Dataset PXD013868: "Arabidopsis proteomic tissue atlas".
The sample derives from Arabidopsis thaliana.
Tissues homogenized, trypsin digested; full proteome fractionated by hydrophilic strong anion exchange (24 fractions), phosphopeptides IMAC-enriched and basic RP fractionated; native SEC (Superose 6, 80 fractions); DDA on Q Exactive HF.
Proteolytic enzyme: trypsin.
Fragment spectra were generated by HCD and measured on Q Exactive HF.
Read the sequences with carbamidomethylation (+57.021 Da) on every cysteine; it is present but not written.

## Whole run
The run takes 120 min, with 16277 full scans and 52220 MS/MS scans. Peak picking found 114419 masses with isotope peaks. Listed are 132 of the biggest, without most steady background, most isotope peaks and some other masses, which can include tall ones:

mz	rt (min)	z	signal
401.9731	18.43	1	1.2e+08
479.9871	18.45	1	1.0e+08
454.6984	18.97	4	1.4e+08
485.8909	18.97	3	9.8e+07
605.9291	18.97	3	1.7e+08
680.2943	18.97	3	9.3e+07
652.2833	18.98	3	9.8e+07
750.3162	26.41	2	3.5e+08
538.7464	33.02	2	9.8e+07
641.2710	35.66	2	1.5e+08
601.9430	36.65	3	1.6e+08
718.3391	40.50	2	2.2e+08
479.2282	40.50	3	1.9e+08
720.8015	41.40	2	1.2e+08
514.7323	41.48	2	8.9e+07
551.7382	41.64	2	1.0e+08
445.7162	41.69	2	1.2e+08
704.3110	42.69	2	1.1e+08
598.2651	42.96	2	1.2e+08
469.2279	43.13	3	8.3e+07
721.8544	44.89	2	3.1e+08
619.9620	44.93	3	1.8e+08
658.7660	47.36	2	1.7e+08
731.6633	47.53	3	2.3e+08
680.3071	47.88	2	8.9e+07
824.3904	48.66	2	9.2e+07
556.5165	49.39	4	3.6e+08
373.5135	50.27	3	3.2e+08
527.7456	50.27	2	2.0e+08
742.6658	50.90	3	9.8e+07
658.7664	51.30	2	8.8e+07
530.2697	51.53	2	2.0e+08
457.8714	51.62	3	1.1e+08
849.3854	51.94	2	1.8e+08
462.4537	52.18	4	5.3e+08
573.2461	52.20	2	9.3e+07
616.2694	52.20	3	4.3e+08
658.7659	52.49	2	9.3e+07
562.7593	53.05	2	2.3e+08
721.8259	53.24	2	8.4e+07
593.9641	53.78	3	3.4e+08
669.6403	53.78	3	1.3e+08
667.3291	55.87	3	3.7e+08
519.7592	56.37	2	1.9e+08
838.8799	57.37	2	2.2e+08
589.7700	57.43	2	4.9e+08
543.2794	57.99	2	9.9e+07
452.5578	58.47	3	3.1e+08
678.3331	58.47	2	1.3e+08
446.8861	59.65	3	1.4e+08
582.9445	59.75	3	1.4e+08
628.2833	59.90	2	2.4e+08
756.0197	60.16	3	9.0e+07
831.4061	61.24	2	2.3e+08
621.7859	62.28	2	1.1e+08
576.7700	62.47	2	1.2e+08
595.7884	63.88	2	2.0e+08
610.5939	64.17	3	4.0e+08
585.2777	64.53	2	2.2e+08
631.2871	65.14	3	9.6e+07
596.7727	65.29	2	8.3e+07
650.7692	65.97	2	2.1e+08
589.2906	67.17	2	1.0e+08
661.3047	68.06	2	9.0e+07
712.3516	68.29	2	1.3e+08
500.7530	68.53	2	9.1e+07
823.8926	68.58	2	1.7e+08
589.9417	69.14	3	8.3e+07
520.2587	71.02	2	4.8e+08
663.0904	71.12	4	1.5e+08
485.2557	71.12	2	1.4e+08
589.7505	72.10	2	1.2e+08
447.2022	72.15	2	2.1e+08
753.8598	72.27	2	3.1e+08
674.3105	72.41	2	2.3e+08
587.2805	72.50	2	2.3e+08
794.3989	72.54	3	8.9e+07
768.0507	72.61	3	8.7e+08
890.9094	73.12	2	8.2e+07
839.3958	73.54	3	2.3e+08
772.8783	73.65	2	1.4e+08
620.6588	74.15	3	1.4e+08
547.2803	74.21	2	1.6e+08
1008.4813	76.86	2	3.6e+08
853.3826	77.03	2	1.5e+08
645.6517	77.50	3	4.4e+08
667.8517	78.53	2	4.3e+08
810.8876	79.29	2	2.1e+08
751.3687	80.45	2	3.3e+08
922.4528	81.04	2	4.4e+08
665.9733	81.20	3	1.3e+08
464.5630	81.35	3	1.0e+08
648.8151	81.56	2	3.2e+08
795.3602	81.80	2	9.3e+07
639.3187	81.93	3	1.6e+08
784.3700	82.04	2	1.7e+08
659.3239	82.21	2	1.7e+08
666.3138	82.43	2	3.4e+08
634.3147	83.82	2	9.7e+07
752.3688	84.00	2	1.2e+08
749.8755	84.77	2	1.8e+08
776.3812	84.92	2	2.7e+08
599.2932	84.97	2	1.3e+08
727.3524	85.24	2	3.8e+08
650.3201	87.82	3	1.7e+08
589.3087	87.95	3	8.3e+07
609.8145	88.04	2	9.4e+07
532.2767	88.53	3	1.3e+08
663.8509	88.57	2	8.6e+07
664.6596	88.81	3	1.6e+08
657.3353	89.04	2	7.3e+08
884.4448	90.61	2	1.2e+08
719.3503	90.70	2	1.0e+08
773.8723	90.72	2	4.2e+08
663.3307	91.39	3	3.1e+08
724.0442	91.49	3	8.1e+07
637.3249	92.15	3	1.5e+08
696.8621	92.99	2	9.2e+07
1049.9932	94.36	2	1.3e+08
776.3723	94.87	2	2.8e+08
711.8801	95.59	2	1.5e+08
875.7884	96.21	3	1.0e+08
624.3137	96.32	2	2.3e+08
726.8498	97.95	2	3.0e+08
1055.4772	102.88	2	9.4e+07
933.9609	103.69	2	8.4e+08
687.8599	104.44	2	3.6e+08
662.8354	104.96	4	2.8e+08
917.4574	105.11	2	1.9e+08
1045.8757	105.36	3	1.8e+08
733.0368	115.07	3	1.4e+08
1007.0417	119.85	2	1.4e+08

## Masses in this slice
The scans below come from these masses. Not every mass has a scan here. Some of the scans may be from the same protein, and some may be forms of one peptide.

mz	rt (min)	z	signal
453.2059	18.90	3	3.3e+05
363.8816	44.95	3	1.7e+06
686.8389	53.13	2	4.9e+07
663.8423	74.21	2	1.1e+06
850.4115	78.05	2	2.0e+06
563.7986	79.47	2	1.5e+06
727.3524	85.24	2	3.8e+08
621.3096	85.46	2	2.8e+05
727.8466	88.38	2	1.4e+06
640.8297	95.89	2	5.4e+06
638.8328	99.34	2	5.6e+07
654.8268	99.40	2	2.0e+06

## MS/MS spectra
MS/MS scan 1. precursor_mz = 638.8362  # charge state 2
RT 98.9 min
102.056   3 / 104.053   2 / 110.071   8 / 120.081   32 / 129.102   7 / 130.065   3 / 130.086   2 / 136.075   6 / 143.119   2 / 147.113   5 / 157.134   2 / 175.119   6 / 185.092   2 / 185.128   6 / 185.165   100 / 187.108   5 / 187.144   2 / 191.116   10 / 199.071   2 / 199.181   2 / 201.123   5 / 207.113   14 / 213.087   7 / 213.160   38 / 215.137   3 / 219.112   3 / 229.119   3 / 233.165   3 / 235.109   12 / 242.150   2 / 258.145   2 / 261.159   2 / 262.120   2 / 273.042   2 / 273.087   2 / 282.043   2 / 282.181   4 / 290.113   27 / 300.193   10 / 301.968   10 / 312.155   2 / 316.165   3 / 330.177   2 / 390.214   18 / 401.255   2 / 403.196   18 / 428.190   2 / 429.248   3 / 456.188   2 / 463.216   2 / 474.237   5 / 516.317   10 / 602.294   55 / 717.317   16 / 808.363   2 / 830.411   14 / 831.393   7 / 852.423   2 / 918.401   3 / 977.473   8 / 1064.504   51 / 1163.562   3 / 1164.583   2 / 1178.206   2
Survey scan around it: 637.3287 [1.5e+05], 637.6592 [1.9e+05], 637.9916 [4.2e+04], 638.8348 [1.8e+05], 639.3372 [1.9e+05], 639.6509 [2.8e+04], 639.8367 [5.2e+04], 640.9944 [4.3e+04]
Ranking:
1. IVSFLDPDGWK (strong)
Peak identities: 120.081 -> imm. F; 129.102 -> y1-H2O; 130.086 -> y1-NH3; 147.113 -> y1; 185.092 -> DP-CO internal; 185.165 -> a2; 187.108 -> VS internal; 201.123 -> LD-CO internal; 207.113 -> SF-CO internal; 213.087 -> DP internal; 213.160 -> b2; 229.119 -> LD internal; 233.165 -> FL-CO internal; 235.109 -> SF internal; 261.159 -> FL internal; 282.181 -> b3-H2O; 300.193 -> b3; 316.165 -> y2-NH3; 390.214 -> y3; 429.248 -> b4-H2O; 456.188 -> PDGW internal; 463.216 -> SFLD internal; 602.294 -> y5; 717.317 -> y6; 830.411 -> y7; 977.473 -> y8; 1064.504 -> y9

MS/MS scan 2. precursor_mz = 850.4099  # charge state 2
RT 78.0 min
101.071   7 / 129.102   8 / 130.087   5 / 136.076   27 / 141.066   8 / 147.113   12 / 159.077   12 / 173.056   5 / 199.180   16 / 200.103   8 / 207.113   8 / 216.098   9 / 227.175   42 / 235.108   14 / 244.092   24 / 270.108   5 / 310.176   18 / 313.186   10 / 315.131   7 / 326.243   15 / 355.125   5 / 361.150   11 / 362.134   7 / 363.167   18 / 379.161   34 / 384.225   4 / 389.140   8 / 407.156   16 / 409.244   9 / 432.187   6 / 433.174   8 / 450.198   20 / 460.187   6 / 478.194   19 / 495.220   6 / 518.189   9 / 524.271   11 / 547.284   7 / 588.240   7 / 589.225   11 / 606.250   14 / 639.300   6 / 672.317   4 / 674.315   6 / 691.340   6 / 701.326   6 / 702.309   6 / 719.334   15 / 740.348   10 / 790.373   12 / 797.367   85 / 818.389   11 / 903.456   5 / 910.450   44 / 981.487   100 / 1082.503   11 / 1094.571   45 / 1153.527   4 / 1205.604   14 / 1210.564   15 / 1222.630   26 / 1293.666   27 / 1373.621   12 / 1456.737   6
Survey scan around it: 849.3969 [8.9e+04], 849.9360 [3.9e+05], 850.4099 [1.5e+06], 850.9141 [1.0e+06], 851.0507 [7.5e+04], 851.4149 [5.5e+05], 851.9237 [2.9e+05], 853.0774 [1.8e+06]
Ranking:
1. GN[+0.9840]AYAQIAIGTDDVYK (very strong)
Peak identities: 101.071 -> imm. Q; 129.102 -> y1-H2O; 130.087 -> y1-NH3; 136.076 -> imm. Y; 141.066 -> GT-H2O internal; 147.113 -> y1; 159.077 -> GT internal; 173.056 -> b2; 200.103 -> AQ internal; 207.113 -> AY-CO internal; 216.098 -> a3; 235.108 -> AY internal; 244.092 -> b3; 310.176 -> y2; 313.186 -> AQI internal; 363.167 -> YAQ internal; 379.161 -> a4; 384.225 -> AQIA internal; 407.156 -> b4; 409.244 -> y3; 450.198 -> a5; 460.187 -> b5-H2O; 478.194 -> b5; 524.271 -> y4; 588.240 -> b6-H2O; 589.225 -> b6-NH3; 606.250 -> b6; 639.300 -> y5; 691.340 -> a7; 701.326 -> b7-H2O; 702.309 -> b7-NH3; 719.334 -> b7; 740.348 -> y6; 790.373 -> b8; 797.367 -> y7; 903.456 -> b9; 910.450 -> y8; 981.487 -> y9; 1094.571 -> y10; 1205.604 -> y11-NH3; 1222.630 -> y11; 1293.666 -> y12; 1373.621 -> b14-NH3; 1456.737 -> y13

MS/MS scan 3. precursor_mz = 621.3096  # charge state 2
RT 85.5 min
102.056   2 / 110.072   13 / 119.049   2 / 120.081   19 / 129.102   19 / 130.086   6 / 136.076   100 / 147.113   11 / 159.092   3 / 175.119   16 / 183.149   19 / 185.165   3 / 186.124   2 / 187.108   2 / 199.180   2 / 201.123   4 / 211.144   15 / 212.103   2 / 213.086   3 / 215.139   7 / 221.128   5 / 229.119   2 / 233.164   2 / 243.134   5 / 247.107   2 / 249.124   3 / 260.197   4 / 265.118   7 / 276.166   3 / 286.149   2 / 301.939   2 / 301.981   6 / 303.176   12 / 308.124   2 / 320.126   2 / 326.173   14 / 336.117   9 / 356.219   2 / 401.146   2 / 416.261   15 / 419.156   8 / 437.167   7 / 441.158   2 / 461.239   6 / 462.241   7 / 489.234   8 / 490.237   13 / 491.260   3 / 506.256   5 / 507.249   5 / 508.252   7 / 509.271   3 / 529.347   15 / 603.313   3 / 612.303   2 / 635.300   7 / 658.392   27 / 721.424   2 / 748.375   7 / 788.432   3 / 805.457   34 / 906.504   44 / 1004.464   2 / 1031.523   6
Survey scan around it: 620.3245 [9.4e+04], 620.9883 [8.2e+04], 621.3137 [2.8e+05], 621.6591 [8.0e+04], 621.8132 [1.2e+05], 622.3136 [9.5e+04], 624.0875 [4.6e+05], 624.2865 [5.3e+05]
Ranking:
1. DGYTFELIQR (very strong)
Peak identities: 102.056 -> imm. E; 120.081 -> imm. F; 136.076 -> imm. Y; 175.119 -> y1; 215.139 -> EL-CO internal; 221.128 -> TF-CO internal; 243.134 -> EL internal; 247.107 -> YT-H2O internal; 249.124 -> TF internal; 265.118 -> YT internal; 286.149 -> y2-NH3; 303.176 -> y2; 308.124 -> a3; 336.117 -> b3; 356.219 -> ELI internal; 416.261 -> y3; 419.156 -> b4-H2O; 437.167 -> b4; 529.347 -> y4; 612.303 -> p-H2O++; 658.392 -> y5; 788.432 -> y6-NH3; 805.457 -> y6; 906.504 -> y7

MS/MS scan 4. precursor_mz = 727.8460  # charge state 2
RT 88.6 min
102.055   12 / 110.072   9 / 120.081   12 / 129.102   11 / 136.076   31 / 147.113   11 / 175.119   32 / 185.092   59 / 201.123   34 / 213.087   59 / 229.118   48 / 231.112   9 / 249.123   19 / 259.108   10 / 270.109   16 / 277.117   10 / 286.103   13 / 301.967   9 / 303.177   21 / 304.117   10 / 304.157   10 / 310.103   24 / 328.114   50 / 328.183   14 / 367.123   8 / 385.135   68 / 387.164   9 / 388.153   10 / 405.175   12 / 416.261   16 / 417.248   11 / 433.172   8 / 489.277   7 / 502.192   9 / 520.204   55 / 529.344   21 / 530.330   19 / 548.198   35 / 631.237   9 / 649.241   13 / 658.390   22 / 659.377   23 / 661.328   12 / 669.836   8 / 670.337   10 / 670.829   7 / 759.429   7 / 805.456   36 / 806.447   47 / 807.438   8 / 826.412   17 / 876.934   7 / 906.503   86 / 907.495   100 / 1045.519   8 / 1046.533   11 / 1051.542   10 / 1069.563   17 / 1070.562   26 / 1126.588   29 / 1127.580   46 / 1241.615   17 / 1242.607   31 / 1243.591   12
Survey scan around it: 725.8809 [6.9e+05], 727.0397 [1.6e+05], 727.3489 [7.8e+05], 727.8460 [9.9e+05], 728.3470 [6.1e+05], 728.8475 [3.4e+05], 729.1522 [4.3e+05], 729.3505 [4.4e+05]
Ranking:
1. DPDGYTFELIQR via the M+1 peak (weak)
2. DPDGYTFELIQ[+0.9840]R (very weak)
Deamidation and a 13C precursor both add about 1 Da.
Peak identities, assuming the first: 102.055 -> imm. E; 120.081 -> imm. F; 136.076 -> imm. Y; 175.119 -> y1; 185.092 -> a2; 213.087 -> b2; 231.112 -> TF-H2O internal; 249.123 -> TF internal; 259.108 -> FE-H2O internal; 270.109 -> PDG internal; 277.117 -> FE internal; 303.177 -> y2; 310.103 -> b3-H2O; 328.114 -> b3; 367.123 -> b4-H2O; 385.135 -> b4; 416.261 -> y3; 433.172 -> PDGY internal; 520.204 -> a5; 529.344 -> y4; 548.198 -> b5; 631.237 -> b6-H2O; 649.241 -> b6; 658.390 -> y5; 661.328 -> y11-NH3++; 669.836 -> y11++; 670.337 -> y11++ isotope; 805.456 -> y6; 906.503 -> y7; 1069.563 -> y8; 1070.562 -> y8 isotope; 1126.588 -> y9; 1241.615 -> y10

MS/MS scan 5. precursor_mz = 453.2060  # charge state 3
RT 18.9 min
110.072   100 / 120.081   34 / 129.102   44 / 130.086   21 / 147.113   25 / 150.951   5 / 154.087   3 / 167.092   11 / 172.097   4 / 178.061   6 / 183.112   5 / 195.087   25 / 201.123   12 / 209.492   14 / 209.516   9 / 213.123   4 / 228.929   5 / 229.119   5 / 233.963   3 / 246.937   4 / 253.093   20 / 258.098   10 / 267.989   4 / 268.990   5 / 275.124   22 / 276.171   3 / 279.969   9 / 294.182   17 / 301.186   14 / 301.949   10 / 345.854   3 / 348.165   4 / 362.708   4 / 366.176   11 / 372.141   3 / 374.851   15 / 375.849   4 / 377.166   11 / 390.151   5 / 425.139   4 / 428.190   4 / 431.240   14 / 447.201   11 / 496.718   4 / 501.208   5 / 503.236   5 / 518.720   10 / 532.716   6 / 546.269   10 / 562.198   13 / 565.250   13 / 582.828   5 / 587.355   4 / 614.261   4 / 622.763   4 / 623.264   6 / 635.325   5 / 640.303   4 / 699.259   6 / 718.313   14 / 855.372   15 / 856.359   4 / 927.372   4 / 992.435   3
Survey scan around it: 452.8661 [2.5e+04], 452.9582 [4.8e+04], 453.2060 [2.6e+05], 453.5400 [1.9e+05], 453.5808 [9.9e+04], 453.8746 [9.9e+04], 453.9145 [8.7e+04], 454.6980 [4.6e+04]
Ranking:
1. LDHHHGDDHFK (very strong)
Peak identities: 110.072 -> imm. H; 120.081 -> imm. F; 129.102 -> y1-H2O; 130.086 -> y1-NH3; 147.113 -> y1; 167.092 -> HG-CO internal; 195.087 -> HG internal; 201.123 -> a2; 229.119 -> b2; 253.093 -> DH internal; 275.124 -> HH internal; 276.171 -> y2-H2O; 294.182 -> y2; 348.165 -> b3-H2O; 366.176 -> b3; 377.166 -> y9+++; 390.151 -> DHH internal; 425.139 -> HGDD internal; 428.190 -> y7++; 431.240 -> y3; 447.201 -> p-H2O+++; 496.718 -> y8++; 503.236 -> b4; 532.716 -> b9++; 546.269 -> y4; 565.250 -> y9++; 622.763 -> y10++; 623.264 -> y10++ isotope; 718.313 -> y6; 855.372 -> y7; 927.372 -> b8; 992.435 -> y8

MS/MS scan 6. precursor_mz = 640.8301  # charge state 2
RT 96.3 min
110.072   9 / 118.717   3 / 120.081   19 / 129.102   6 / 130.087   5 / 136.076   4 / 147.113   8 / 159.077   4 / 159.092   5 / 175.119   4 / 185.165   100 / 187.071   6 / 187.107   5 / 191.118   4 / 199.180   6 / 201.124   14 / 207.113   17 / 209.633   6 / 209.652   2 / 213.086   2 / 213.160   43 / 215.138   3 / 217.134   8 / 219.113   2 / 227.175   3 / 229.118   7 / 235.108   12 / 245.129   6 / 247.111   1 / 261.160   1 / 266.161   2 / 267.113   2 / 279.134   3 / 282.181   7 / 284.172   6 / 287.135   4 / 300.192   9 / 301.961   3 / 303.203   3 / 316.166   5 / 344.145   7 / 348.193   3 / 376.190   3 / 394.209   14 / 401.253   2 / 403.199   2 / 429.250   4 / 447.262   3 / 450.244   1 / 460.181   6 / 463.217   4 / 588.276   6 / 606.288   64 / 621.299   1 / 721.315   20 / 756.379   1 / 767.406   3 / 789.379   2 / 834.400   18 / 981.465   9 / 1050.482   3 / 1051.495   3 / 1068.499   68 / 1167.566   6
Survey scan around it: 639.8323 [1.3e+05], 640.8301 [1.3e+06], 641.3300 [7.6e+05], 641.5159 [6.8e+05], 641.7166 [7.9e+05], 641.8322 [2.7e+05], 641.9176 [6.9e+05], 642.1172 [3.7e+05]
Compared with scan 1, this peptide measures about 3.99 Da heavier. Recurring here: that scan's b2, b3 and y1. Moved by the same mass: scan 1's y3 to 394.209, y5 to 606.288, y6 to 721.315, y7 to 834.400, y8 to 981.465.
Ranking:
1. IVSFLDPDGW[+3.9949]K (strong)
Peak identities: 120.081 -> imm. F; 129.102 -> y1-H2O; 130.087 -> y1-NH3; 147.113 -> y1; 159.092 -> imm. W; 185.165 -> a2; 187.107 -> VS internal; 201.124 -> LD-CO internal; 207.113 -> SF-CO internal; 213.086 -> DP internal; 213.160 -> b2; 229.118 -> LD internal; 235.108 -> SF internal; 261.160 -> FL internal; 282.181 -> b3-H2O; 300.192 -> b3; 348.193 -> SFL internal; 394.209 -> y3; 429.250 -> b4-H2O; 447.262 -> b4; 460.181 -> PDGW[+3.9949] internal; 463.217 -> SFLD internal; 588.276 -> y5-H2O; 606.288 -> y5; 721.315 -> y6; 834.400 -> y7; 981.465 -> y8; 1050.482 -> y9-H2O; 1051.495 -> y9-H2O isotope; 1068.499 -> y9; 1167.566 -> y10

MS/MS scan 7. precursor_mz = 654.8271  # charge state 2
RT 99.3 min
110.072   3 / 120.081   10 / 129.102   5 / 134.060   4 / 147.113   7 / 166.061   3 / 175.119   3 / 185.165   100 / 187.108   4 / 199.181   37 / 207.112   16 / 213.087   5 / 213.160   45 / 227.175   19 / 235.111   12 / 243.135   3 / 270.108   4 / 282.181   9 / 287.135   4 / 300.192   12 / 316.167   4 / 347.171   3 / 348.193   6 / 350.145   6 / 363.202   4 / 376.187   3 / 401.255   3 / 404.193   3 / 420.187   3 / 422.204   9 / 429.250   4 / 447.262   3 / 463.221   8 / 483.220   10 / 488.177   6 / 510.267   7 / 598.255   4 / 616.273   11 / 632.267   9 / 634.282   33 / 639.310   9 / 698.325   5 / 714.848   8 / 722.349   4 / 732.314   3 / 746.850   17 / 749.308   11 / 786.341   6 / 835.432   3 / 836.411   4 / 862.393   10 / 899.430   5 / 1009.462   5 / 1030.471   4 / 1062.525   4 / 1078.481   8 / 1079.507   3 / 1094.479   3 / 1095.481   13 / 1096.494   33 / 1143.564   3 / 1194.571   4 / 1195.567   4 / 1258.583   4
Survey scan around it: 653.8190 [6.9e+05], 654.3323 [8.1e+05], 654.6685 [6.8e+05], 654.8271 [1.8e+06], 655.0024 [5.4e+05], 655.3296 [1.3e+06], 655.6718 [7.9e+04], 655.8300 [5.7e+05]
Against scan 1, the neutral mass is about 31.98 Da heavier. The peaks in common include scan 1's b2, b3 and y1. Shifted by that mass: that scan's y3 to 422.204, y5 to 634.282, y6 to 749.308, y7 to 862.393, y8 to 1009.462.
Ranking:
1. IVSFLDPDGW[+31.9898]K (strong)
Peak identities: 120.081 -> imm. F; 129.102 -> y1-H2O; 147.113 -> y1; 185.165 -> a2; 187.108 -> VS internal; 213.087 -> DP internal; 213.160 -> b2; 270.108 -> PDG internal; 282.181 -> b3-H2O; 300.192 -> b3; 347.171 -> y2-H2O; 348.193 -> SFL internal; 376.187 -> FLD internal; 404.193 -> y3-H2O; 422.204 -> y3; 429.250 -> b4-H2O; 447.262 -> b4; 463.221 -> SFLD internal; 488.177 -> PDGW[+31.9898] internal; 616.273 -> y5-H2O; 634.282 -> y5; 749.308 -> y6; 862.393 -> y7; 1009.462 -> y8; 1078.481 -> y9-H2O; 1096.494 -> y9; 1195.567 -> y10

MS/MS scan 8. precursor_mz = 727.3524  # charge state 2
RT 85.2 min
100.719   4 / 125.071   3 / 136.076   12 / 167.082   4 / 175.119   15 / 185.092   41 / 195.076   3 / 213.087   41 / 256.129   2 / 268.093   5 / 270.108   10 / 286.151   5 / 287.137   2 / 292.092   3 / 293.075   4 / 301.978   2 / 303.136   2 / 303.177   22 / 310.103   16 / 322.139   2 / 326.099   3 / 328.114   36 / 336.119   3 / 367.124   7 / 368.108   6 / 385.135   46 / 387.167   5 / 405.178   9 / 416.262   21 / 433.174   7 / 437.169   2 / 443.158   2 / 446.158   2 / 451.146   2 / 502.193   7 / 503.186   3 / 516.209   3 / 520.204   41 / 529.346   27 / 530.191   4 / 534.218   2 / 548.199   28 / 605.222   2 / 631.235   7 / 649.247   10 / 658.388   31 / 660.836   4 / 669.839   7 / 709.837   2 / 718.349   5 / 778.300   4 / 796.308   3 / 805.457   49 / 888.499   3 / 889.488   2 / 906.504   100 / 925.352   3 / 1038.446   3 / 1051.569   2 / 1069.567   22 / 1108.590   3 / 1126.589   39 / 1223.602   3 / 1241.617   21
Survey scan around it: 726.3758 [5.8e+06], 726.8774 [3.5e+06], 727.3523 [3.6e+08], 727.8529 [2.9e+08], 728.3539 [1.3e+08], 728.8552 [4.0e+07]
Relative to scan 3, this peptide measures about 212.09 Da heavier. Shared peaks include scan 3's y1, y2, y3, y4, y5, y6 and y7. Moved by the same mass: that scan's b3 to 548.199 (b5 here), b4 to 649.247 (b6 here).
Ranking:
1. DPDGYTFELIQR (very strong)
Peak identities: 136.076 -> imm. Y; 175.119 -> y1; 185.092 -> a2; 195.076 -> b2-H2O; 213.087 -> b2; 270.108 -> PDG internal; 286.151 -> y2-NH3; 303.177 -> y2; 310.103 -> b3-H2O; 322.139 -> GYT internal; 328.114 -> b3; 336.119 -> DGY internal; 367.124 -> b4-H2O; 385.135 -> b4; 416.262 -> y3; 433.174 -> PDGY internal; 437.169 -> DGYT internal; 520.204 -> a5; 529.346 -> y4; 530.191 -> b5-H2O; 534.218 -> PDGYT internal; 548.199 -> b5; 631.235 -> b6-H2O; 649.247 -> b6; 658.388 -> y5; 660.836 -> y11-H2O++; 669.839 -> y11++; 718.349 -> p-H2O++; 778.300 -> b7-H2O; 796.308 -> b7; 805.457 -> y6; 888.499 -> y7-H2O; 906.504 -> y7; 925.352 -> b8; 1038.446 -> b9; 1069.567 -> y8; 1126.589 -> y9; 1223.602 -> y10-H2O; 1241.617 -> y10

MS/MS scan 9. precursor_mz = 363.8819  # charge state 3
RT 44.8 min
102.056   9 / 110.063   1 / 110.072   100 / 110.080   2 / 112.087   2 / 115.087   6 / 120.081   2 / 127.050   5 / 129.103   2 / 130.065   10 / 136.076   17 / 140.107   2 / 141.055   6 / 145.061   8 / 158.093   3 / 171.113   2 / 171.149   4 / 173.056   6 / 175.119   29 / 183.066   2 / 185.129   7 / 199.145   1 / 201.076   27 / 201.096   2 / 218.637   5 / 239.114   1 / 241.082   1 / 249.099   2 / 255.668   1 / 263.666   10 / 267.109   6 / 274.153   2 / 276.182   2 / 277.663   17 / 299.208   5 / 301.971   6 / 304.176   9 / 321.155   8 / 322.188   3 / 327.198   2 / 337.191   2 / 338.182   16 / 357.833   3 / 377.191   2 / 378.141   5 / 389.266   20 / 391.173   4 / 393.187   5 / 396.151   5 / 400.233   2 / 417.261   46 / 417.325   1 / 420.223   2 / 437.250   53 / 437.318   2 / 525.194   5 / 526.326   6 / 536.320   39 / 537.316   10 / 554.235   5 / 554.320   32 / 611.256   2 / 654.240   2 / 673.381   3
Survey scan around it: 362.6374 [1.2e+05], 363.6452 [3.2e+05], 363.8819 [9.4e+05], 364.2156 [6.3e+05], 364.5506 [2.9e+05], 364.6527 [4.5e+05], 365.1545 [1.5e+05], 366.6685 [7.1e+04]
Ranking:
1. RFLHVVYR (very strong)
Peak identities: 110.072 -> imm. H; 112.087 -> imm. R-NH3; 120.081 -> imm. F; 136.076 -> imm. Y; 158.093 -> y1-NH3; 171.149 -> VV-CO internal; 175.119 -> y1; 199.145 -> VV internal; 276.182 -> a2; 277.663 -> b4++; 304.176 -> b2; 321.155 -> y2-NH3; 327.198 -> b5++; 337.191 -> y5++; 338.182 -> y2; 389.266 -> a3; 400.233 -> b3-NH3; 417.261 -> b3; 420.223 -> y3-NH3; 437.250 -> y3; 526.326 -> a4; 536.320 -> y4; 554.320 -> b4; 673.381 -> y5

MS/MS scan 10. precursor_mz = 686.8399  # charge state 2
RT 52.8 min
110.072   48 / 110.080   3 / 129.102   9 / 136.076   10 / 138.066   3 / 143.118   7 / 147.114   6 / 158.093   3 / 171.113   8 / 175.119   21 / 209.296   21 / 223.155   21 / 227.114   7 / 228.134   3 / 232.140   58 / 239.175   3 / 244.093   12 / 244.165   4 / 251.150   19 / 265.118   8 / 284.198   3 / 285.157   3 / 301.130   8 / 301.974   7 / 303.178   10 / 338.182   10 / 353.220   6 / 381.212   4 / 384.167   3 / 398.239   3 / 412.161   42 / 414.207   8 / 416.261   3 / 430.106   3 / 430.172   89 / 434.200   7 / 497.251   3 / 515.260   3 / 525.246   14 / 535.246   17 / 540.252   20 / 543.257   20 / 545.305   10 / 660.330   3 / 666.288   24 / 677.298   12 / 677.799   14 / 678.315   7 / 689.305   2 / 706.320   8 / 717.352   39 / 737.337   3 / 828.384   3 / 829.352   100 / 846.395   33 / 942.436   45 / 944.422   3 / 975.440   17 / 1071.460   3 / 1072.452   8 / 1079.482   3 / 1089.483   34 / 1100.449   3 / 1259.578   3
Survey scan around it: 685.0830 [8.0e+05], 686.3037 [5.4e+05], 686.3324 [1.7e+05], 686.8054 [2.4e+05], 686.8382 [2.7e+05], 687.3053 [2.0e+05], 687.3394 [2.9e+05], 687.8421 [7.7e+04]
Ranking:
1. LGINEEGDEIQR (very strong)
Peak identities: 143.118 -> a2; 158.093 -> y1-NH3; 171.113 -> b2; 175.119 -> y1; 284.198 -> b3; 285.157 -> GIN internal; 303.178 -> y2; 381.212 -> b4-NH3; 398.239 -> b4; 416.261 -> y3; 545.305 -> y4; 660.330 -> y5; 717.352 -> y6; 828.384 -> b8; 846.395 -> y7; 975.440 -> y8; 1071.460 -> y9-H2O; 1072.452 -> y9-NH3; 1089.483 -> y9; 1259.578 -> y11
Likely also present: EYHIYMTSDGR (2+), giving 232.140 -> y2; 430.172 -> b3; 434.200 -> y4; 535.246 -> y5; 543.257 -> b4; 666.288 -> y6; 706.320 -> b5; 829.352 -> y7; 942.436 -> y8

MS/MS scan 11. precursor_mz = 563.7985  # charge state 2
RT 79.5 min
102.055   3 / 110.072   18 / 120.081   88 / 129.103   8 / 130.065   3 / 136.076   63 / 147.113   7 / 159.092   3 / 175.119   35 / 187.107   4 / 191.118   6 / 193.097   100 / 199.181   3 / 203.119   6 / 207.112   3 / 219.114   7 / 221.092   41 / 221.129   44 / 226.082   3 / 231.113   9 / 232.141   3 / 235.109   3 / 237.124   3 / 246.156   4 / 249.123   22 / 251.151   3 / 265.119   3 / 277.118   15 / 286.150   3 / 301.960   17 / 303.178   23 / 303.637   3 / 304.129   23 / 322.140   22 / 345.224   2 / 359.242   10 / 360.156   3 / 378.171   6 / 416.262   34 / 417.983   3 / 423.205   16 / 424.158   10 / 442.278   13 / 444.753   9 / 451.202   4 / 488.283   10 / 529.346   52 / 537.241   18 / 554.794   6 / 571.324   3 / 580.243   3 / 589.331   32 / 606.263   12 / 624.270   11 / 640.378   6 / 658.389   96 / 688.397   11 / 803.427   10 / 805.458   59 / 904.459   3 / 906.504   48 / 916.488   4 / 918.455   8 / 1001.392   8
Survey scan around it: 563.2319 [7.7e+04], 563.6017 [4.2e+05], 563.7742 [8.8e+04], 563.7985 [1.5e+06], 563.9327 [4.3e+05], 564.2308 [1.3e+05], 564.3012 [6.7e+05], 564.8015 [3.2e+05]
Relative to scan 3, the neutral mass is about 115.02 Da lighter. The peaks in common include scan 3's y1, y2, y3, y4, y5, y6 and y7. Shifted by that mass: scan 3's b3 to 221.092 (b2 here), b4 to 322.140 (b3 here).
Ranking:
1. GYTFELIQR (very strong)
Peak identities: 102.055 -> imm. E; 120.081 -> imm. F; 136.076 -> imm. Y; 175.119 -> y1; 193.097 -> a2; 221.092 -> b2; 221.129 -> TF-CO internal; 231.113 -> TF-H2O internal; 237.124 -> YT-CO internal; 249.123 -> TF internal; 265.119 -> YT internal; 277.118 -> FE internal; 286.150 -> y2-NH3; 303.178 -> y2; 304.129 -> b3-H2O; 322.140 -> b3; 416.262 -> y3; 444.753 -> y7-H2O++; 451.202 -> b4-H2O; 529.346 -> y4; 554.794 -> p-H2O++; 580.243 -> b5-H2O; 640.378 -> y5-H2O; 658.389 -> y5; 805.458 -> y6; 906.504 -> y7

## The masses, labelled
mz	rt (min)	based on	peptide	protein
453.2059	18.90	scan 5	LDHHHGDDHFK	ACA13
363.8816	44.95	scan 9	RFLHVVYR	GLX1
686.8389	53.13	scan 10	LGINEEGDEIQR	ACA13
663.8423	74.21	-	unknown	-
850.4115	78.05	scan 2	GN[+0.9840]AYAQIAIGTDDVYK	GLX1 (or a close relative)
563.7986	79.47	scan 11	GYTFELIQR	GLX1
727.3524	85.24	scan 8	DPDGYTFELIQR	GLX1
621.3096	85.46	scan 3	DGYTFELIQR	GLX1
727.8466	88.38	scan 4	DPDGYTFELIQR via the M+1 peak (uncertain)	GLX1, if the peptide is right
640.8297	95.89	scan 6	IVSFLDPDGW[+3.9949]K	GLX1
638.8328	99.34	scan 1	IVSFLDPDGWK	GLX1
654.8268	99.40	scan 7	IVSFLDPDGW[+31.9898]K	GLX1

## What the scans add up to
- Scans 1, 2, 3, 6, 7, 8, 9 and 11: 6 peptides of Lactoylglutathione lyase GLX1 (GLX1, O65398). These scans cover residues 17-24, 130-141, 214-229 and 259-269 of its 283 residues. 1 of the peptides could also come from a close relative. Scan 4 may belong here too.
- Scans 5 and 10: 2 peptides of Putative calcium-transporting ATPase 13, plasma membrane-type (ACA13, Q9LIK7). These scans cover residues 72-82 and 119-130 of its 1017 residues.